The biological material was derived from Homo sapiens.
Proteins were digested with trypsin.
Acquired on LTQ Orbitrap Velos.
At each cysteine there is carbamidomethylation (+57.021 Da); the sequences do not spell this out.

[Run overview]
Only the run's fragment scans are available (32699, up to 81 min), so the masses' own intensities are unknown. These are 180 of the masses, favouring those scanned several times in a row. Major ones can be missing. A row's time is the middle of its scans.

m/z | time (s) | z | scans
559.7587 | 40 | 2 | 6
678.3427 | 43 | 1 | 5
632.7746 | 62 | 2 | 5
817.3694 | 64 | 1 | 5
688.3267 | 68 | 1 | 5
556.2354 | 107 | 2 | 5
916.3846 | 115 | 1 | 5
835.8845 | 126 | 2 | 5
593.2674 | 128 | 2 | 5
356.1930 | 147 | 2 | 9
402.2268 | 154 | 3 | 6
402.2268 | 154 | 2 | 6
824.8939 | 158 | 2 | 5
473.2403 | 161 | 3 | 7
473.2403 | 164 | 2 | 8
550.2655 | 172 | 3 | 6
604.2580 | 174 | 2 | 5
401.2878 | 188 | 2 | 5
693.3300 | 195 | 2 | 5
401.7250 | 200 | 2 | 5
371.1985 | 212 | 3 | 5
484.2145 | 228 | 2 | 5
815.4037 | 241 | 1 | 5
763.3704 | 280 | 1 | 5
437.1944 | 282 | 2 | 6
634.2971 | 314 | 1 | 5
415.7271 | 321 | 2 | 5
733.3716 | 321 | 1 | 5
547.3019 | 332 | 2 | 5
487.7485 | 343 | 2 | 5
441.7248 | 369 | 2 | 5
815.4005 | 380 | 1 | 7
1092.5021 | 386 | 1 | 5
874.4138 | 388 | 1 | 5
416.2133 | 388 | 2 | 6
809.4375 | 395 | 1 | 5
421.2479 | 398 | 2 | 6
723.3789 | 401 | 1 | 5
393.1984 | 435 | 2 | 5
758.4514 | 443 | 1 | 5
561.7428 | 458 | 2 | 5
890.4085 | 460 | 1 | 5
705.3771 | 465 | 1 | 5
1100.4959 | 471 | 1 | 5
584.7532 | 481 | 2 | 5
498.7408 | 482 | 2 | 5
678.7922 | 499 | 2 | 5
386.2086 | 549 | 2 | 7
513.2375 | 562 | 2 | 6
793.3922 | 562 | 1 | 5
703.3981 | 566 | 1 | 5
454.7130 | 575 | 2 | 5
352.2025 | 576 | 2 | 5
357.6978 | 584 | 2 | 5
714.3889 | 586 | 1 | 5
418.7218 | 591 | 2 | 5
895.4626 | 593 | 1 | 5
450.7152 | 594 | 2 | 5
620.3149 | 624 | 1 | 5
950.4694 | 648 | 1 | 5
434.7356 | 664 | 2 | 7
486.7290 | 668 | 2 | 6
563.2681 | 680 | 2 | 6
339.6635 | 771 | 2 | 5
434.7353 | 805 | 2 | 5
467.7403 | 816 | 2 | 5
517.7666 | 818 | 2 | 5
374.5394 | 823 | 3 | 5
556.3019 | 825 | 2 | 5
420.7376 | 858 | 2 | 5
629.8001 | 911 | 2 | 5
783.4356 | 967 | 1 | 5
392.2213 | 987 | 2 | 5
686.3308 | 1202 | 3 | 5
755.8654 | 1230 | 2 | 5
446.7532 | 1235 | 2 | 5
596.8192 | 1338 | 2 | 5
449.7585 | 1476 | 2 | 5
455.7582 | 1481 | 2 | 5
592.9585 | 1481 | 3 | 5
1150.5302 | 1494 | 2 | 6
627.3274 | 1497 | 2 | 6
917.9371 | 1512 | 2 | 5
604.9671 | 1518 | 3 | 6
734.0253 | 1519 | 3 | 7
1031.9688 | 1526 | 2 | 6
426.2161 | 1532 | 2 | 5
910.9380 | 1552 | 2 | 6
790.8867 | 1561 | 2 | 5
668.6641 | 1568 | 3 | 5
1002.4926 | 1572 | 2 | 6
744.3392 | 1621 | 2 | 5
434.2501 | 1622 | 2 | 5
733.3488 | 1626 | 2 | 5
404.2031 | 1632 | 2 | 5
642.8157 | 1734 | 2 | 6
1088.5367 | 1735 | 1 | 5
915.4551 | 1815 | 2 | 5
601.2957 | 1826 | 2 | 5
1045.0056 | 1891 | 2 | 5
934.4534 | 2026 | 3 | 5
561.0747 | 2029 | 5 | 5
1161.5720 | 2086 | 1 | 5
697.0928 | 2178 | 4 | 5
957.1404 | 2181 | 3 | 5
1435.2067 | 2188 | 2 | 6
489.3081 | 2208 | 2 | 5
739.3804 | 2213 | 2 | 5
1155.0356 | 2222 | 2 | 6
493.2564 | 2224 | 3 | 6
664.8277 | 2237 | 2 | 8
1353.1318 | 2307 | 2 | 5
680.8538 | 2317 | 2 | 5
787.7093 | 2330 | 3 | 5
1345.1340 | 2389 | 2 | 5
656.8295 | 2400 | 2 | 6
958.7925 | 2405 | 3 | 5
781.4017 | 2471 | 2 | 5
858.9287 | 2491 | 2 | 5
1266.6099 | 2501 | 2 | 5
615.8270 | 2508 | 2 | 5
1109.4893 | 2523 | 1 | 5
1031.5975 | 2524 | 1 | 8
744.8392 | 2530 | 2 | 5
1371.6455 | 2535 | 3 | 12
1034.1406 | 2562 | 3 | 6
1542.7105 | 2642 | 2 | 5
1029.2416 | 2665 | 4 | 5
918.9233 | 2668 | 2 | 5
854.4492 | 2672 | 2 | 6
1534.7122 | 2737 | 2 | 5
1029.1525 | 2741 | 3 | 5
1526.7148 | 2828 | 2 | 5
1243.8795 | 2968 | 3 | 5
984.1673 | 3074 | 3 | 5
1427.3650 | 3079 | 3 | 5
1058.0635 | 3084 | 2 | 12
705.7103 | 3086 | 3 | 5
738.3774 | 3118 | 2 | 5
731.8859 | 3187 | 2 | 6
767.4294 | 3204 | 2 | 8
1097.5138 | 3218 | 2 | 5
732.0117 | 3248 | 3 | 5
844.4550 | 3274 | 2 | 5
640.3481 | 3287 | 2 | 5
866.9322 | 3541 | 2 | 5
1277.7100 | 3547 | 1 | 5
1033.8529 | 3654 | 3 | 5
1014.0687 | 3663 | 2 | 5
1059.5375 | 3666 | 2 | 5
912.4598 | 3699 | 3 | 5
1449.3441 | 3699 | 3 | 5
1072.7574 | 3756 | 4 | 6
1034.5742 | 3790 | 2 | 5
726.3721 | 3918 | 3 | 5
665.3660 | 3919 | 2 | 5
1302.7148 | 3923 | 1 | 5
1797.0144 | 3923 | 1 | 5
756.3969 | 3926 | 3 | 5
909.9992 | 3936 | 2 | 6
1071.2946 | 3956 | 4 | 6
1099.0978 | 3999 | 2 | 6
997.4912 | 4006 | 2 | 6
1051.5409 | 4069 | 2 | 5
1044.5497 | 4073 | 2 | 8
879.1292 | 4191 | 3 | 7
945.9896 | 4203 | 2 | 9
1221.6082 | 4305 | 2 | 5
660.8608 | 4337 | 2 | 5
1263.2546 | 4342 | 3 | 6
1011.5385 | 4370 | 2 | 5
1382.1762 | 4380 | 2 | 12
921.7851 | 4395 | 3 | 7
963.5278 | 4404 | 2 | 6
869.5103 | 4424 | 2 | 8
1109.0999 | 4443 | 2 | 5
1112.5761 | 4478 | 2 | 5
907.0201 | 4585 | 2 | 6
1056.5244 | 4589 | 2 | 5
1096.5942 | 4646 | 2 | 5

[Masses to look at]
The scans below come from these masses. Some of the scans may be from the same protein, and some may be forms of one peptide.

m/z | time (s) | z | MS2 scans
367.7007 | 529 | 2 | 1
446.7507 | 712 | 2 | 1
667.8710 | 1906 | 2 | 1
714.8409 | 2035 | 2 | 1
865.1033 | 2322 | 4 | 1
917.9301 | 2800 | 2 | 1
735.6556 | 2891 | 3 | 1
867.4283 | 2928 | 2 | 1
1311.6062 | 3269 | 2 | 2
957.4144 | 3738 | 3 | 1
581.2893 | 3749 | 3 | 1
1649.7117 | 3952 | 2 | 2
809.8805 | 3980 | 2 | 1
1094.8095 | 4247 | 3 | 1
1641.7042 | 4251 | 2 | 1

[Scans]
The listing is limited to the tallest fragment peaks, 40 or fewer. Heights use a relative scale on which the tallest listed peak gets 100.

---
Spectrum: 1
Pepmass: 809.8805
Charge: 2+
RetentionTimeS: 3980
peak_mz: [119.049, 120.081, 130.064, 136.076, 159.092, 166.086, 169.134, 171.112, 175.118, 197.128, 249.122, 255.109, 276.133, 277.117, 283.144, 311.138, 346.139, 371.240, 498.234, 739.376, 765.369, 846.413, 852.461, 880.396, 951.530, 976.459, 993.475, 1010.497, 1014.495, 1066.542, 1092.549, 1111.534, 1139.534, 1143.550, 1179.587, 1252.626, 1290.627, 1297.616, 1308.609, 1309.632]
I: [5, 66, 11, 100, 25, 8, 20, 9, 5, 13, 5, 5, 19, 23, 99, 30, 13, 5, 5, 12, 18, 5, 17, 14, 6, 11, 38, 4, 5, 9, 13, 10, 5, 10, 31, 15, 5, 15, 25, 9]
Candidate: YFESVLDREWQF - very strong
Source protein: Dermatopontin (DPT, Q07507)
Assigned peaks: [(120.081, "immonium F"), (136.076, "immonium Y"), (159.092, "immonium W"), (166.086, "y1"), (276.133, "y2-18"), (277.117, "y2-17"), (283.144, "a2"), (311.138, "b2"), (739.376, "b6"), (765.369, "y5"), (880.396, "y6"), (976.459, "y7-17"), (993.475, "y7"), (1010.497, "b8"), (1092.549, "y8"), (1139.534, "b9"), (1179.587, "y9"), (1290.627, "y10-18"), (1308.609, "y10")]

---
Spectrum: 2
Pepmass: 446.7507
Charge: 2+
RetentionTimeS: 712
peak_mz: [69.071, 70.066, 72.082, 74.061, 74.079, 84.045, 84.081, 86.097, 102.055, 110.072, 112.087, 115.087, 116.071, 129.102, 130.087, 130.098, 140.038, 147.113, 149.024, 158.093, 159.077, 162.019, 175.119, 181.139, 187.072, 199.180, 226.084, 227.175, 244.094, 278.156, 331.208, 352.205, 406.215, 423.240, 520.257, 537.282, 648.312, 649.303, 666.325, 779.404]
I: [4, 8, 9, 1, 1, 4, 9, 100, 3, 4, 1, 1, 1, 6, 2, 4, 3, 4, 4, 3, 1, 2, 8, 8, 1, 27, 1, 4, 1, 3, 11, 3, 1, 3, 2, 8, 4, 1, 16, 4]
Candidate: LLQDNQR[+6.0201] - strong
Source protein: E3 ubiquitin-protein ligase LRSAM1 (LRSAM1, Q6UWE0)
Assigned peaks: [(84.045, "immonium Q-17"), (86.097, "immonium L/I"), (181.139, "y1"), (199.180, "a2"), (227.175, "b2"), (244.094, "internal-QD"), (406.215, "y3-17"), (423.240, "y3"), (520.257, "y4-18"), (648.312, "y5-18"), (649.303, "y5-17"), (666.325, "y5"), (779.404, "y6")]

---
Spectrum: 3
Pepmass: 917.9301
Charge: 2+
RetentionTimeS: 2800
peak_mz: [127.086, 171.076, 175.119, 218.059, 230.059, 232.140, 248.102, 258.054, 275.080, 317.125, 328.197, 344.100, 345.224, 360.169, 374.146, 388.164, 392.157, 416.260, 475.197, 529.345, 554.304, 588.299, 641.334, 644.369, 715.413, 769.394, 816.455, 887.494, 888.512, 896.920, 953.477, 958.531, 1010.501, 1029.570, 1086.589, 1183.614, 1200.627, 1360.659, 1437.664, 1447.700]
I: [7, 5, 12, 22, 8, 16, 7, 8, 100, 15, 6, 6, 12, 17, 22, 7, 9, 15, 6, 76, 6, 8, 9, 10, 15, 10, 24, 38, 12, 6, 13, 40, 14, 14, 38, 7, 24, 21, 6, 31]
Candidate: CGGLSCNGAAATADLALGR - very strong
Source protein: Laminin subunit beta-2 (LAMB2, P55268)
Assigned peaks: [(175.119, "y1"), (218.059, "b2"), (232.140, "y2"), (275.080, "b3"), (328.197, "y3-17"), (345.224, "y3"), (360.169, "a4"), (388.164, "b4"), (416.260, "y4"), (475.197, "b5"), (529.345, "y5"), (644.369, "y6"), (715.413, "y7"), (816.455, "y8"), (887.494, "y9"), (958.531, "y10"), (1029.570, "y11"), (1086.589, "y12"), (1183.614, "y13-17"), (1200.627, "y13"), (1360.659, "y14"), (1447.700, "y15")]

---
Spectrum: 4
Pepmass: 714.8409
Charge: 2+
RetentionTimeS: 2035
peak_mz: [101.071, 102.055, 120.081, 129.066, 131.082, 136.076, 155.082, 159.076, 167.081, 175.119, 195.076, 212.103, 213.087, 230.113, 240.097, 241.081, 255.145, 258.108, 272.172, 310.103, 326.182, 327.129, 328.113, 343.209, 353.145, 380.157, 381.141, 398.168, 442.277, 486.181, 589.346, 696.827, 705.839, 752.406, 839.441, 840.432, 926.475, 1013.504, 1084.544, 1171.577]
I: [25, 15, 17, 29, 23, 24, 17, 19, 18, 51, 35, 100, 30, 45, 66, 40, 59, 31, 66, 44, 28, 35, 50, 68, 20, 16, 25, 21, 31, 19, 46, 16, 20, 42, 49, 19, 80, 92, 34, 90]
Candidate: QESASSSYFVAPR - very strong
Source protein: Synaptopodin-2 (SYNPO2, Q9UMS6)
Assigned peaks: [(101.071, "a1"), (102.055, "immonium E"), (120.081, "immonium F"), (131.082, "internal-SA-28"), (136.076, "immonium Y"), (159.076, "internal-SA"), (175.119, "y1"), (230.113, "a2"), (240.097, "b2-18"), (241.081, "b2-17"), (255.145, "y2-17"), (258.108, "b2"), (272.172, "y2"), (326.182, "y3-17"), (327.129, "b3-18"), (328.113, "b3-17"), (343.209, "y3"), (398.168, "b4-18"), (442.277, "y4"), (486.181, "b5-17"), (589.346, "y5"), (705.839, "p-18^2"), (752.406, "y6"), (839.441, "y7"), (926.475, "y8"), (1013.504, "y9"), (1084.544, "y10"), (1171.577, "y11")]

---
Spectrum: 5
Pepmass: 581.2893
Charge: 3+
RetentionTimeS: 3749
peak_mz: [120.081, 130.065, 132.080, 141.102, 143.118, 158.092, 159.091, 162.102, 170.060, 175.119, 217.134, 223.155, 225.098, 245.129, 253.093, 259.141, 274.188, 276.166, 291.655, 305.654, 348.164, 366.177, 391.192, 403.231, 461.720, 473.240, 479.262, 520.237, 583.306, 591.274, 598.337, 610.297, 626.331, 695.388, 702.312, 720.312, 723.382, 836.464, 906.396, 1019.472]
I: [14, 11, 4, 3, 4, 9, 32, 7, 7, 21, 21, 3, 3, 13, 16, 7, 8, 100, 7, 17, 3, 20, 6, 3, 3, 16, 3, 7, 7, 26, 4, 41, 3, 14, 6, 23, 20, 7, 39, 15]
Candidate: PFLDHLIWEAEDTR - very strong
Source protein: Laminin subunit beta-2 (LAMB2, P55268)
Assigned peaks: [(120.081, "immonium F"), (158.092, "y1-17"), (159.091, "immonium W"), (175.119, "y1"), (217.134, "a2"), (225.098, "internal-DH-28"), (245.129, "b2"), (253.093, "internal-DH"), (259.141, "y2-17"), (276.166, "y2"), (305.654, "b5^2"), (366.177, "internal-LDH"), (391.192, "y3"), (473.240, "b4"), (479.262, "internal-LDHL"), (520.237, "y4"), (591.274, "y5"), (610.297, "b5"), (695.388, "a6"), (702.312, "y6-18"), (720.312, "y6"), (723.382, "b6"), (836.464, "b7"), (906.396, "y7"), (1019.472, "y8")]

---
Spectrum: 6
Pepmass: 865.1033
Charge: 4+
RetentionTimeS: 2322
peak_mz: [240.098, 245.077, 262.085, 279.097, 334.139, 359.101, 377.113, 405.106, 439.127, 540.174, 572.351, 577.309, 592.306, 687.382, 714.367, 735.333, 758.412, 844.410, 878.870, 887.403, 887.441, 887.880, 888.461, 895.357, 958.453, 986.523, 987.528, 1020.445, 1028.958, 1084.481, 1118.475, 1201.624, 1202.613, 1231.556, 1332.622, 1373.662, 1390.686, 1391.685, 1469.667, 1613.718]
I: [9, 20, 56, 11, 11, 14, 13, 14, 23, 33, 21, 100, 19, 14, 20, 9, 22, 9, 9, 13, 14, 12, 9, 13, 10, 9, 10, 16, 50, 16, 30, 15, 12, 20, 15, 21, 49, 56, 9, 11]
Candidate: TCYDIDECSEQPSVCGSHTICNNH[+15.9949]PGTFR - very weak; alternatively TCYDIDECSEQPSVCGSHTICNNHP[+15.9949]GTFR - very weak
Same sequence; the site is what is uncertain.
Source protein: Nidogen-1 (NID1, P14543), if the peptide is right
Assigned peaks, assuming the first: [(245.077, "internal-DE"), (262.085, "b2"), (279.097, "internal-YD"), (359.101, "internal-ECS-18"), (377.113, "internal-ECS"), (405.106, "internal-DEC"), (439.127, "internal-CYD"), (540.174, "b4"), (577.309, "y5"), (735.333, "y12^2"), (844.410, "y7"), (878.870, "y15-17^2"), (958.453, "y8"), (1020.445, "y18-17^2"), (1028.958, "y18^2"), (1084.481, "y19-17^2"), (1118.475, "y9"), (1231.556, "y10"), (1332.622, "y11"), (1469.667, "y12"), (1613.718, "y14")]

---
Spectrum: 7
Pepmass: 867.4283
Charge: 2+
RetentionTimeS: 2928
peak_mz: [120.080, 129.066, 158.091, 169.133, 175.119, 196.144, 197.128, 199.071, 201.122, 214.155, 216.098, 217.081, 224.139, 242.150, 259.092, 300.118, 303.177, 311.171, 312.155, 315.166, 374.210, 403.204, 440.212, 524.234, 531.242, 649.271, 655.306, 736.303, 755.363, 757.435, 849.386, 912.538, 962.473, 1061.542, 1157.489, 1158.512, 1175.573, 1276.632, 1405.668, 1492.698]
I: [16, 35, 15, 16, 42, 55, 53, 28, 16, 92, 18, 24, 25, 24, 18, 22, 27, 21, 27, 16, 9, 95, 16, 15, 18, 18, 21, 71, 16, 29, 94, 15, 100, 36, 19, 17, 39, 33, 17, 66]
Candidate: QISETNVILSMDNNR - very strong
Source protein: Keratin, type II cytoskeletal 1 (KRT1, P04264) (or a close relative)
Assigned peaks: [(158.091, "y1-17"), (175.119, "y1"), (199.071, "internal-SE-18"), (201.122, "internal-IS"), (214.155, "a2"), (216.098, "internal-TN"), (217.081, "internal-SE"), (224.139, "b2-18"), (242.150, "b2"), (311.171, "b3-18"), (312.155, "b3-17"), (315.166, "internal-TNV"), (403.204, "y3"), (440.212, "b4-18"), (649.271, "y5"), (655.306, "b6-18"), (736.303, "y6"), (755.363, "b7-17"), (849.386, "y7"), (962.473, "y8"), (1061.542, "y9"), (1175.573, "y10"), (1276.632, "y11"), (1405.668, "y12"), (1492.698, "y13")]

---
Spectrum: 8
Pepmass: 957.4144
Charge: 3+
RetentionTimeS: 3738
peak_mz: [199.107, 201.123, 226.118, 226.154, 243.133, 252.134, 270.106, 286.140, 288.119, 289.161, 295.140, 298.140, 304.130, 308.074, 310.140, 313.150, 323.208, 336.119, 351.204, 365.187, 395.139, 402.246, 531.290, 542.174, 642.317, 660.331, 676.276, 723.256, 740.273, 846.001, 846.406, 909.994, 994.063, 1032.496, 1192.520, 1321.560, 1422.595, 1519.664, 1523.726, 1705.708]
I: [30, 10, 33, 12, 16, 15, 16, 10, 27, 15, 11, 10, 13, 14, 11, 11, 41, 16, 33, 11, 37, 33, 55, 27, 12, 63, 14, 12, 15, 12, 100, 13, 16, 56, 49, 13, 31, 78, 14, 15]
Candidate: YACM[+15.9949]PTPQSLGEPTECWWEEINR - strong; alternatively YACMP[+15.9949]TPQSLGEPTECWWEEINR - very weak
Same sequence; the site is what is uncertain.
Source protein: Dermatopontin (DPT, Q07507)
Assigned peaks, assuming the first: [(199.107, "internal-PT"), (201.123, "internal-SL"), (226.118, "internal-PQ"), (243.133, "internal-EI"), (289.161, "y2"), (295.140, "internal-PQS-18"), (308.074, "internal-CM[+15.9949]"), (313.150, "internal-PQS"), (395.139, "b3"), (402.246, "y3"), (531.290, "y4"), (542.174, "b4"), (642.317, "y5-18"), (660.331, "y5"), (676.276, "b6-64"), (740.273, "b6"), (846.406, "y6"), (1032.496, "y7"), (1192.520, "y8"), (1321.560, "y9"), (1422.595, "y10"), (1519.664, "y11"), (1705.708, "y13")]

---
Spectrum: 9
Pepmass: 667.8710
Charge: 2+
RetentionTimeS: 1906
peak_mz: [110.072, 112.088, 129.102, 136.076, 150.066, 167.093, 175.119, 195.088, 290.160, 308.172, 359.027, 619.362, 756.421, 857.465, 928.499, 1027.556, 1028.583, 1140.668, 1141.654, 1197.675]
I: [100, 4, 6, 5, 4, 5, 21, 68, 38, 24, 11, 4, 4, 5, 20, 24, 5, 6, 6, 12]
Candidate: HGLVATHMLTVR - very strong
Source protein: Desmocollin-1 (DSC1, Q08554)
Assigned peaks: [(110.072, "immonium H"), (112.088, "immonium R-17"), (167.093, "a2"), (175.119, "y1"), (195.088, "b2"), (290.160, "b6^2"), (308.172, "b3"), (619.362, "y5"), (756.421, "y6"), (857.465, "y7"), (928.499, "y8"), (1027.556, "y9"), (1140.668, "y10"), (1197.675, "y11")]

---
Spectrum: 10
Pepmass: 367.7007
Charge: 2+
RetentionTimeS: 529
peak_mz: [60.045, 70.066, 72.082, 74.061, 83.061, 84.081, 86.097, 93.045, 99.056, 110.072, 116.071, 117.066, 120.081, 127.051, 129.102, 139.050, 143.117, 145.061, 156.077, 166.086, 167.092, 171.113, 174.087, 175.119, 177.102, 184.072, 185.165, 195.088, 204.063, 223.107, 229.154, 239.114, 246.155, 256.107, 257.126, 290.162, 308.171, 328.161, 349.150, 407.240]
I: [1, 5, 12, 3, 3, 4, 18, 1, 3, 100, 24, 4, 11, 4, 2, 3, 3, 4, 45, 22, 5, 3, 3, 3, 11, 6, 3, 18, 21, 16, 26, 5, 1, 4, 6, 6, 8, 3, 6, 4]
Relative to scan 9, this peptide measures about 600.34 Da lighter. Shared peaks include scan 9's b2 and b3. Shifted by that mass: that scan's y6 to 156.077 (y1 here), y7 to 257.126 (y2 here), y8 to 328.161 (y3 here).
Candidate: HGLVATH - strong
Source protein: Desmocollin-1 (DSC1, Q08554)
Assigned peaks: [(72.082, "immonium V"), (74.061, "immonium T"), (86.097, "immonium L/I"), (110.072, "immonium H"), (143.117, "internal-GL-28"), (156.077, "y1"), (167.092, "a2"), (171.113, "internal-GL"), (195.088, "b2"), (239.114, "y2-18"), (257.126, "y2"), (308.171, "b3"), (328.161, "y3"), (407.240, "b4")]

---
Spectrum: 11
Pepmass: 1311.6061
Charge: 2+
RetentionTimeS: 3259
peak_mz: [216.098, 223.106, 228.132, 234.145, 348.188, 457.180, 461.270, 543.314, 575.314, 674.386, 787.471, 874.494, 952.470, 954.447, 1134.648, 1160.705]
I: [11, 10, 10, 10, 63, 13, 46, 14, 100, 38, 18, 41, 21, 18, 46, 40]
Candidate: FSSCGGGGGSFGAGGGFGSRSLVNLGGSK as its M+1 isotope - moderate; alternatively FSSCGGGGGSFGAGGGFGSRSLVN[+0.9840]LGGSK - very weak
Either deamidation, or the instrument picked a heavier isotope.
Source protein: Keratin, type II cytoskeletal 1 (KRT1, P04264) (or a close relative)
Assigned peaks, assuming the first: [(228.132, "internal-NL"), (234.145, "y2"), (348.188, "y4"), (461.270, "y5"), (575.314, "y6"), (674.386, "y7"), (787.471, "y8"), (874.494, "y9")]

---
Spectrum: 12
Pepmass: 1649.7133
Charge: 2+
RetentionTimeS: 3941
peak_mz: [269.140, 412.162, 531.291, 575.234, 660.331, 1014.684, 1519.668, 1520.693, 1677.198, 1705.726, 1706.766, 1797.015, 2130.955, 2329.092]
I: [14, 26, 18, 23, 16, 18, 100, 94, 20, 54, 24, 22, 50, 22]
Against scan 8, the neutral mass is about 428.19 Da heavier. The peaks in common include that scan's y4, y5, y11 and y13.
Candidate: QWNYACM[+15.9949]PTPQSLGEPTECWWEEINR - weak
Source protein: Dermatopontin (DPT, Q07507), if the peptide is right
Assigned peaks: [(412.162, "b3-17"), (531.291, "y4"), (575.234, "b4-17"), (660.331, "y5"), (1519.668, "y11"), (1705.726, "y13"), (2130.955, "y17"), (2329.092, "y19")]

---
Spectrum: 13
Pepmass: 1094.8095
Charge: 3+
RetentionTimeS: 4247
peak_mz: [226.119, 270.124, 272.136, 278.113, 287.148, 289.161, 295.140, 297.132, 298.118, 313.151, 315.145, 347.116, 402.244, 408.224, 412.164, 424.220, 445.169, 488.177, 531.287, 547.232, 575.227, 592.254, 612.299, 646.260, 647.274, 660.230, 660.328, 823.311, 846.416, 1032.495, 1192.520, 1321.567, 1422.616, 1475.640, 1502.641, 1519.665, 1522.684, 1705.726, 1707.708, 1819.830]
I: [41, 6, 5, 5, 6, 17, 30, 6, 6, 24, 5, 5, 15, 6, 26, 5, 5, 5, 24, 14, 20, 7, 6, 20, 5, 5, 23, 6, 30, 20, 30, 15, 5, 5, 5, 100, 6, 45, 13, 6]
Compared with scan 8, this peptide measures about 412.19 Da heavier. The peaks in common include that scan's y5, y6, y7, y8, y9, y10, y11 and y13.
Candidate: QWNYACMPTPQSLGEPTECWWEEINR - very strong
Source protein: Dermatopontin (DPT, Q07507)
Assigned peaks: [(226.119, "internal-PQ"), (272.136, "y2-17"), (278.113, "internal-NY"), (287.148, "a2"), (289.161, "y2"), (295.140, "internal-PQS-18"), (297.132, "b2-18"), (298.118, "b2-17"), (313.151, "internal-PQS"), (315.145, "b2"), (347.116, "internal-CW"), (402.244, "y3"), (412.164, "b3-17"), (424.220, "internal-PTPQ"), (445.169, "internal-WEE"), (488.177, "internal-PTEC"), (531.287, "y4"), (575.227, "b4-17"), (592.254, "b4"), (612.299, "internal-PQSLGE"), (646.260, "b5-17"), (660.328, "y5"), (823.311, "b6"), (846.416, "y6"), (1032.495, "y7"), (1192.520, "y8"), (1321.567, "y9"), (1422.616, "y10"), (1475.640, "y24-18^2"), (1502.641, "y11-17"), (1519.665, "y11"), (1705.726, "y13")]

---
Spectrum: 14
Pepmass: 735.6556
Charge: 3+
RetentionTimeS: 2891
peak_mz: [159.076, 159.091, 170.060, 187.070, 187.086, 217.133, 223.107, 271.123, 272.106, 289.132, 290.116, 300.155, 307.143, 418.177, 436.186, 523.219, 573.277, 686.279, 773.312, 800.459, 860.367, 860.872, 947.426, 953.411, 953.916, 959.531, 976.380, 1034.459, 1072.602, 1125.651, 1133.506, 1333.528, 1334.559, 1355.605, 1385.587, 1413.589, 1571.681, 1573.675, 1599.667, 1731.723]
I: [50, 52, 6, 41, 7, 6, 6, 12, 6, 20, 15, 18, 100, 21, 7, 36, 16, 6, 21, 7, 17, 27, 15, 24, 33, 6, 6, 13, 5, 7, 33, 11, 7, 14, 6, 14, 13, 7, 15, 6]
Candidate: DAIWTERPFNSDSYSECK - very strong
Source protein: Target of Nesh-SH3 (ABI3BP, Q7Z7G0)
Assigned peaks: [(159.076, "a2"), (159.091, "immonium W"), (187.070, "b2"), (289.132, "y2-18"), (290.116, "y2-17"), (300.155, "b3"), (307.143, "y2"), (418.177, "y3-18"), (436.186, "y3"), (523.219, "y4"), (573.277, "internal-WTER"), (686.279, "y5"), (773.312, "y6"), (860.367, "y14^2"), (860.872, "y14^2 M+1"), (953.411, "y15^2"), (953.916, "y15^2 M+1"), (1333.528, "y11")]

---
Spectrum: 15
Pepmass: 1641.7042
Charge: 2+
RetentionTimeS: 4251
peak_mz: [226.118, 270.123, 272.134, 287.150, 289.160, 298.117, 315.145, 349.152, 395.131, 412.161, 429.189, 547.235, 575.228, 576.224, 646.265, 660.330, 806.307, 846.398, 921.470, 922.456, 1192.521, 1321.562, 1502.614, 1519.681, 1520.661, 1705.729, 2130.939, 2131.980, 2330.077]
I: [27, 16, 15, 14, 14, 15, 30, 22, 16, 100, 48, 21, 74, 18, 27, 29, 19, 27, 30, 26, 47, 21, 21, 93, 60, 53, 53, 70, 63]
The same neutral mass as scan 13, at another charge and at about the same time. The peaks in common include scan 13's b2, y2, y5, y6, y8, y9, y11 and y13.
Candidate: QWNYACMPTPQSLGEPTECWWEEINR - strong
Source protein: Dermatopontin (DPT, Q07507)
Assigned peaks: [(226.118, "internal-PQ"), (272.134, "y2-17"), (287.150, "a2"), (289.160, "y2"), (298.117, "b2-17"), (315.145, "b2"), (349.152, "internal-NYA"), (412.161, "b3-17"), (429.189, "b3"), (575.228, "b4-17"), (646.265, "b5-17"), (660.330, "y5"), (846.398, "y6"), (1192.521, "y8"), (1321.562, "y9"), (1519.681, "y11"), (1705.729, "y13"), (2130.939, "y17")]

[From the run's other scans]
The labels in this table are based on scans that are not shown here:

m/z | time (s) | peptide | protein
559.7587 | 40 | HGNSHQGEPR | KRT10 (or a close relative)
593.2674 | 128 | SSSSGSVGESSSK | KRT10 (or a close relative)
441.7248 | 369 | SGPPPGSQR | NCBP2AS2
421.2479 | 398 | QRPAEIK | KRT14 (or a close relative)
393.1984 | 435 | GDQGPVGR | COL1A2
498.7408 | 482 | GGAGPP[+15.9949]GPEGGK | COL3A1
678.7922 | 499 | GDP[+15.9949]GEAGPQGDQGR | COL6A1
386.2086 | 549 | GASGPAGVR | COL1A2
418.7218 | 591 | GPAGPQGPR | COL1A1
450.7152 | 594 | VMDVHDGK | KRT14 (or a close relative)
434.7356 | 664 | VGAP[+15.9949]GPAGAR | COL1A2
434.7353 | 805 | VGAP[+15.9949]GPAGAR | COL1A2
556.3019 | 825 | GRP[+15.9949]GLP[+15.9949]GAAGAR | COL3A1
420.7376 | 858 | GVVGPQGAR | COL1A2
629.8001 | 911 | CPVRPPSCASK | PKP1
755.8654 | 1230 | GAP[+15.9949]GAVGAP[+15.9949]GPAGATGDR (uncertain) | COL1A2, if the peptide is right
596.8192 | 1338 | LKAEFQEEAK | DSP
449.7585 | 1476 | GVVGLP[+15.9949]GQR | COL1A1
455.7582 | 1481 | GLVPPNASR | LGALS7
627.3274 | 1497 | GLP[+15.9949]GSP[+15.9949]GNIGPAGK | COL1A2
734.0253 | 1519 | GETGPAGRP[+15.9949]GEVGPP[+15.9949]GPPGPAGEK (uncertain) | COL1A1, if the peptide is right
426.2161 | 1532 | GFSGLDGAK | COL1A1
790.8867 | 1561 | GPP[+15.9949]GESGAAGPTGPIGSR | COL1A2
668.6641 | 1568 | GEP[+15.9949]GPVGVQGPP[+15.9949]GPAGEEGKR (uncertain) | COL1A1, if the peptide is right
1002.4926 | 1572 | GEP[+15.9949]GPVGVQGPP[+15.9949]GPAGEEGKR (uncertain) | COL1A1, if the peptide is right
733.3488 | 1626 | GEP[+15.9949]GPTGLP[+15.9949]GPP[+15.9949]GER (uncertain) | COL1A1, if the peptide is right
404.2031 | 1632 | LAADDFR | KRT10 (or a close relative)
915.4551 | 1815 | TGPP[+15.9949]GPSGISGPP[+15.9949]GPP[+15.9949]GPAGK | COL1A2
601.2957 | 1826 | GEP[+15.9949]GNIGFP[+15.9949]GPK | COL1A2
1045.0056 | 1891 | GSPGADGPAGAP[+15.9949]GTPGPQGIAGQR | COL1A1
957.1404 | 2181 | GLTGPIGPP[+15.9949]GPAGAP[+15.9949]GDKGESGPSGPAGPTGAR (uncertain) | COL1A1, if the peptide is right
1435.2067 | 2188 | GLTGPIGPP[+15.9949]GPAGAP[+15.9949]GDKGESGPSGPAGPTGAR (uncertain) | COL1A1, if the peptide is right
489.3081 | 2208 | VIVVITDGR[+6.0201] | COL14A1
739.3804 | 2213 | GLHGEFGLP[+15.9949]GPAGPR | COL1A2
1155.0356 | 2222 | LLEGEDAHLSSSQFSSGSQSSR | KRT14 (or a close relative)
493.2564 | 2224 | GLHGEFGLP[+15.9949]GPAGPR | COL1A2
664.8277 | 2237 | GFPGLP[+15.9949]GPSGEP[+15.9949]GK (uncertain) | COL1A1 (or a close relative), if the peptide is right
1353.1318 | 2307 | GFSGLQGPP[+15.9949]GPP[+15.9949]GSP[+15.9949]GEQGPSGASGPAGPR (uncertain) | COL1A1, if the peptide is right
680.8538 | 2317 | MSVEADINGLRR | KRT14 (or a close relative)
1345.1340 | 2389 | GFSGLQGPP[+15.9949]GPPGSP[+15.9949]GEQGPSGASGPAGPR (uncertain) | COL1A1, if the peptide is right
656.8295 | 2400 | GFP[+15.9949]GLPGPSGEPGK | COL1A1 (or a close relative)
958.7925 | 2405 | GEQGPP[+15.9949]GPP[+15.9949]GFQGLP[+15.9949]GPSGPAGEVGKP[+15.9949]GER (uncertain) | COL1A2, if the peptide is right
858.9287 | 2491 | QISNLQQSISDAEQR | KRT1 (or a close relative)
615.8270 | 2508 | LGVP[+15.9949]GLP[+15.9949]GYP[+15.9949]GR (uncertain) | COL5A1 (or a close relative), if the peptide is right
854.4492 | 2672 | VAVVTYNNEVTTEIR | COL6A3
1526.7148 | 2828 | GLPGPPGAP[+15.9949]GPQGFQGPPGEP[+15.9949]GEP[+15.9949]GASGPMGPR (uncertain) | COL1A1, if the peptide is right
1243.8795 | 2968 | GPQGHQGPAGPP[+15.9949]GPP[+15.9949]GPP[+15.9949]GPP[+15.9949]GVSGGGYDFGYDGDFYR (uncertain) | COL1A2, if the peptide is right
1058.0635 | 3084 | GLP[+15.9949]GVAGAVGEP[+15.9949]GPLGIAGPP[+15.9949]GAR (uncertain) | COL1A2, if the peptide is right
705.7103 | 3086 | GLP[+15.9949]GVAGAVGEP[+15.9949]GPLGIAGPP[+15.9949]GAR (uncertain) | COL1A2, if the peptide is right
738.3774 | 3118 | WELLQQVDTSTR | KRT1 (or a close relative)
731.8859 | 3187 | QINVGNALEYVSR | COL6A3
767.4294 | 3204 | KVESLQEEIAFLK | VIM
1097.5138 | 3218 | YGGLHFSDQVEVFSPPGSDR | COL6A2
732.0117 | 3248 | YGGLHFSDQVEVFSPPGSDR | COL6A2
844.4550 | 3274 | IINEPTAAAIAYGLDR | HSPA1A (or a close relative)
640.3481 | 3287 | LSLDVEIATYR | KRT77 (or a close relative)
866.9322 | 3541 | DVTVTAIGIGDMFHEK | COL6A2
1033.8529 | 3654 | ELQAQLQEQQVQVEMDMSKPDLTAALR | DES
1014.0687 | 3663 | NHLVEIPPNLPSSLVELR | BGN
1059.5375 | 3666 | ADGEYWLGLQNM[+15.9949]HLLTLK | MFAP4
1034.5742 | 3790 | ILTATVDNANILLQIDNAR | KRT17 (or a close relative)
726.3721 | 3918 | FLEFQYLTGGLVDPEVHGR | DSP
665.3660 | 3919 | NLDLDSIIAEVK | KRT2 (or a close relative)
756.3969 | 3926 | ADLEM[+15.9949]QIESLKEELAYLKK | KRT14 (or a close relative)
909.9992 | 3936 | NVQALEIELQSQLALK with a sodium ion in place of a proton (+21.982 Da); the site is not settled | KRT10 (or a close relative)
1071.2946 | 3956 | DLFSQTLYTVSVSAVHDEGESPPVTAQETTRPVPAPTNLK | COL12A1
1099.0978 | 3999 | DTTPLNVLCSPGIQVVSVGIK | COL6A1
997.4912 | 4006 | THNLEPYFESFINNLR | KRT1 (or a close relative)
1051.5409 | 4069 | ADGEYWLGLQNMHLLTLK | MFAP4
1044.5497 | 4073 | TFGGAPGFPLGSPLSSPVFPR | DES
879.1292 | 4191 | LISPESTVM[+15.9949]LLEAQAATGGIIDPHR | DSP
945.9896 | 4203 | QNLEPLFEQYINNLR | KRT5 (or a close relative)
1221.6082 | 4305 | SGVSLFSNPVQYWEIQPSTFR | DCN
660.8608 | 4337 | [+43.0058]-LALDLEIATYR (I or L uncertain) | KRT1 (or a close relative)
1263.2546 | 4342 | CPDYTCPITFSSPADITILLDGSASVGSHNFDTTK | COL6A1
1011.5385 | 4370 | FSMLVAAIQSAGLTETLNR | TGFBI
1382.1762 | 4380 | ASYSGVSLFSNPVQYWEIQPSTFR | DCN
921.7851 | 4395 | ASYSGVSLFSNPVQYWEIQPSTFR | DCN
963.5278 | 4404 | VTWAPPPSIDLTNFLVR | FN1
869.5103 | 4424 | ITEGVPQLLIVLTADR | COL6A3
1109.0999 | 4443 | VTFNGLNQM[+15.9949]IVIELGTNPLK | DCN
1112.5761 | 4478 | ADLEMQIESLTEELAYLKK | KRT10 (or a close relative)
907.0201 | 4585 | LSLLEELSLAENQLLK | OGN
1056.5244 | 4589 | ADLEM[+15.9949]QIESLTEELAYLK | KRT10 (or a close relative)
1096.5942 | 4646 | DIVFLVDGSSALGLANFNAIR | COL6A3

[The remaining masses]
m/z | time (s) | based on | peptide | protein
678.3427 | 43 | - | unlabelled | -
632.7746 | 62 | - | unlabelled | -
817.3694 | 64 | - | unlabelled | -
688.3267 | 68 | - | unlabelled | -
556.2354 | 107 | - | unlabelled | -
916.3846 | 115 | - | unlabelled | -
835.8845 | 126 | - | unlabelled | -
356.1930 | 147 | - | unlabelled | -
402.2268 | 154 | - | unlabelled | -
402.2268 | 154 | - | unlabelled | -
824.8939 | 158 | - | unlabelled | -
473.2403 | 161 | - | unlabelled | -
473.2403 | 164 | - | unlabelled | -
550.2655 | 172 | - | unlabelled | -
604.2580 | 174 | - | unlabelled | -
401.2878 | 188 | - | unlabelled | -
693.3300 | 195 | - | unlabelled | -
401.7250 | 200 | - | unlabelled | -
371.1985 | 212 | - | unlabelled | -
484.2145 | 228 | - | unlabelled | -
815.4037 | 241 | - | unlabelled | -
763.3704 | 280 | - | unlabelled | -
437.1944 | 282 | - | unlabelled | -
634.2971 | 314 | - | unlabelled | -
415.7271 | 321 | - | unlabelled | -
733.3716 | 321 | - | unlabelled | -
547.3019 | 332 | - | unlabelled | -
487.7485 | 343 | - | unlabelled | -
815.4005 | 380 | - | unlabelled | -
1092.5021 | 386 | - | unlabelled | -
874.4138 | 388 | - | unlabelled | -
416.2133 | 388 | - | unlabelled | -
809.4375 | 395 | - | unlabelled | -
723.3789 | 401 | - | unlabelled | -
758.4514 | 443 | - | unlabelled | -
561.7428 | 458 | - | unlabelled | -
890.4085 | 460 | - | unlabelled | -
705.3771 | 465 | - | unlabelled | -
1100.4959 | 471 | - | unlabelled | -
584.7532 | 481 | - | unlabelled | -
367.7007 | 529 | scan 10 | HGLVATH | DSC1
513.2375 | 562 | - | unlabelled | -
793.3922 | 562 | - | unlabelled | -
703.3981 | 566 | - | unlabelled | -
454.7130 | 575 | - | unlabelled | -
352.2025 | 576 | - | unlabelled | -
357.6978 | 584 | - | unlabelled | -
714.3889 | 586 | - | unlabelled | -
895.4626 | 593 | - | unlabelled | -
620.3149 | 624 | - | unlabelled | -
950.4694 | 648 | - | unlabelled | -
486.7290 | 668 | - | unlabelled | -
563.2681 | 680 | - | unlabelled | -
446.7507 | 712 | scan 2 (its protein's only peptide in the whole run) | LLQDNQR[+6.0201] | LRSAM1 (rests on one peptide)
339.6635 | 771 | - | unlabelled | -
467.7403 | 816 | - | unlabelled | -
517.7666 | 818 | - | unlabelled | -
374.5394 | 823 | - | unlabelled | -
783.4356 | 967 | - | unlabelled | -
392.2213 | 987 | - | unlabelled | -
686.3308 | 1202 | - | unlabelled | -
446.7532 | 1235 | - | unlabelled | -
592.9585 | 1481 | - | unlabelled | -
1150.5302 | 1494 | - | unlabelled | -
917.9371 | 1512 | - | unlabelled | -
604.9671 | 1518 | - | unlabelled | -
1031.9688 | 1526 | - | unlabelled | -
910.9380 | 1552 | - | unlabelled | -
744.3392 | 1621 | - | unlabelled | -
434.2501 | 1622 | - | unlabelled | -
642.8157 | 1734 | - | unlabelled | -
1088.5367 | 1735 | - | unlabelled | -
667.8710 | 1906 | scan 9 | HGLVATHMLTVR | DSC1
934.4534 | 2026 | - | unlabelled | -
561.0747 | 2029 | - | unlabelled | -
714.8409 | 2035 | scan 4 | QESASSSYFVAPR | SYNPO2
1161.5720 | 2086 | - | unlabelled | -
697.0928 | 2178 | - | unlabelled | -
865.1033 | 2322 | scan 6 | TCYDIDECSEQPSVCGSHTICNNH[+15.9949]PGTFR (only a guess) | NID1, if the peptide is right
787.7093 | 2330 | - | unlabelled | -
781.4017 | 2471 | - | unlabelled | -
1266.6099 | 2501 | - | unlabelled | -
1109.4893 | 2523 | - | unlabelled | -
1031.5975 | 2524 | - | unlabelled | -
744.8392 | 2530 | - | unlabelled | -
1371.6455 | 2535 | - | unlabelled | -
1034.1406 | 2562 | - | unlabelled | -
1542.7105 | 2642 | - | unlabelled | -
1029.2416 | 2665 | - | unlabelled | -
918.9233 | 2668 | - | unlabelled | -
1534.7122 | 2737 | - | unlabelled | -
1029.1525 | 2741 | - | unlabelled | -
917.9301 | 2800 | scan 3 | CGGLSCNGAAATADLALGR | LAMB2
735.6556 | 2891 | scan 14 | DAIWTERPFNSDSYSECK | ABI3BP
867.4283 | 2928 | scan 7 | QISETNVILSMDNNR | KRT1 (or a close relative)
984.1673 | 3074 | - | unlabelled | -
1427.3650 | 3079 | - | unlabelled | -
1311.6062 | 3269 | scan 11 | FSSCGGGGGSFGAGGGFGSRSLVNLGGSK as its M+1 isotope (uncertain) | KRT1 (or a close relative)
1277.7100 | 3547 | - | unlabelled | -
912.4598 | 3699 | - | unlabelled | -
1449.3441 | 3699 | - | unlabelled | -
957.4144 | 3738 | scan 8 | YACM[+15.9949]PTPQSLGEPTECWWEEINR (site uncertain) | DPT
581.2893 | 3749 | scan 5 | PFLDHLIWEAEDTR | LAMB2
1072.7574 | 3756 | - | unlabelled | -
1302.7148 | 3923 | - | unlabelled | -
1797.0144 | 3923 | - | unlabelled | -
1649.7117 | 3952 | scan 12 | QWNYACM[+15.9949]PTPQSLGEPTECWWEEINR (uncertain) | DPT, if the peptide is right
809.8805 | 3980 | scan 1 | YFESVLDREWQF | DPT
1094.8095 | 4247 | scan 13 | QWNYACMPTPQSLGEPTECWWEEINR | DPT
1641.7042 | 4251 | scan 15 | QWNYACMPTPQSLGEPTECWWEEINR | DPT

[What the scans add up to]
- Scans 1, 8, 13 and 15: 3 peptides of Dermatopontin (DPT, Q07507). These scans cover residues 72-97 and 119-130 of its 201 residues. Scan 12 may belong here too.
- Scans 3 and 5: 2 peptides of Laminin subunit beta-2 (LAMB2, P55268). These scans cover residues 562-575 and 1437-1455 of its 1798 residues.
- Scans 7 and 11: 2 peptides of Keratin, type II cytoskeletal 1 (KRT1, P04264). These scans cover residues 46-74 and 329-343 of its 644 residues.
- Scans 9 and 10: 2 peptides of Desmocollin-1 (DSC1, Q08554). These scans cover residues 652-663 of its 894 residues.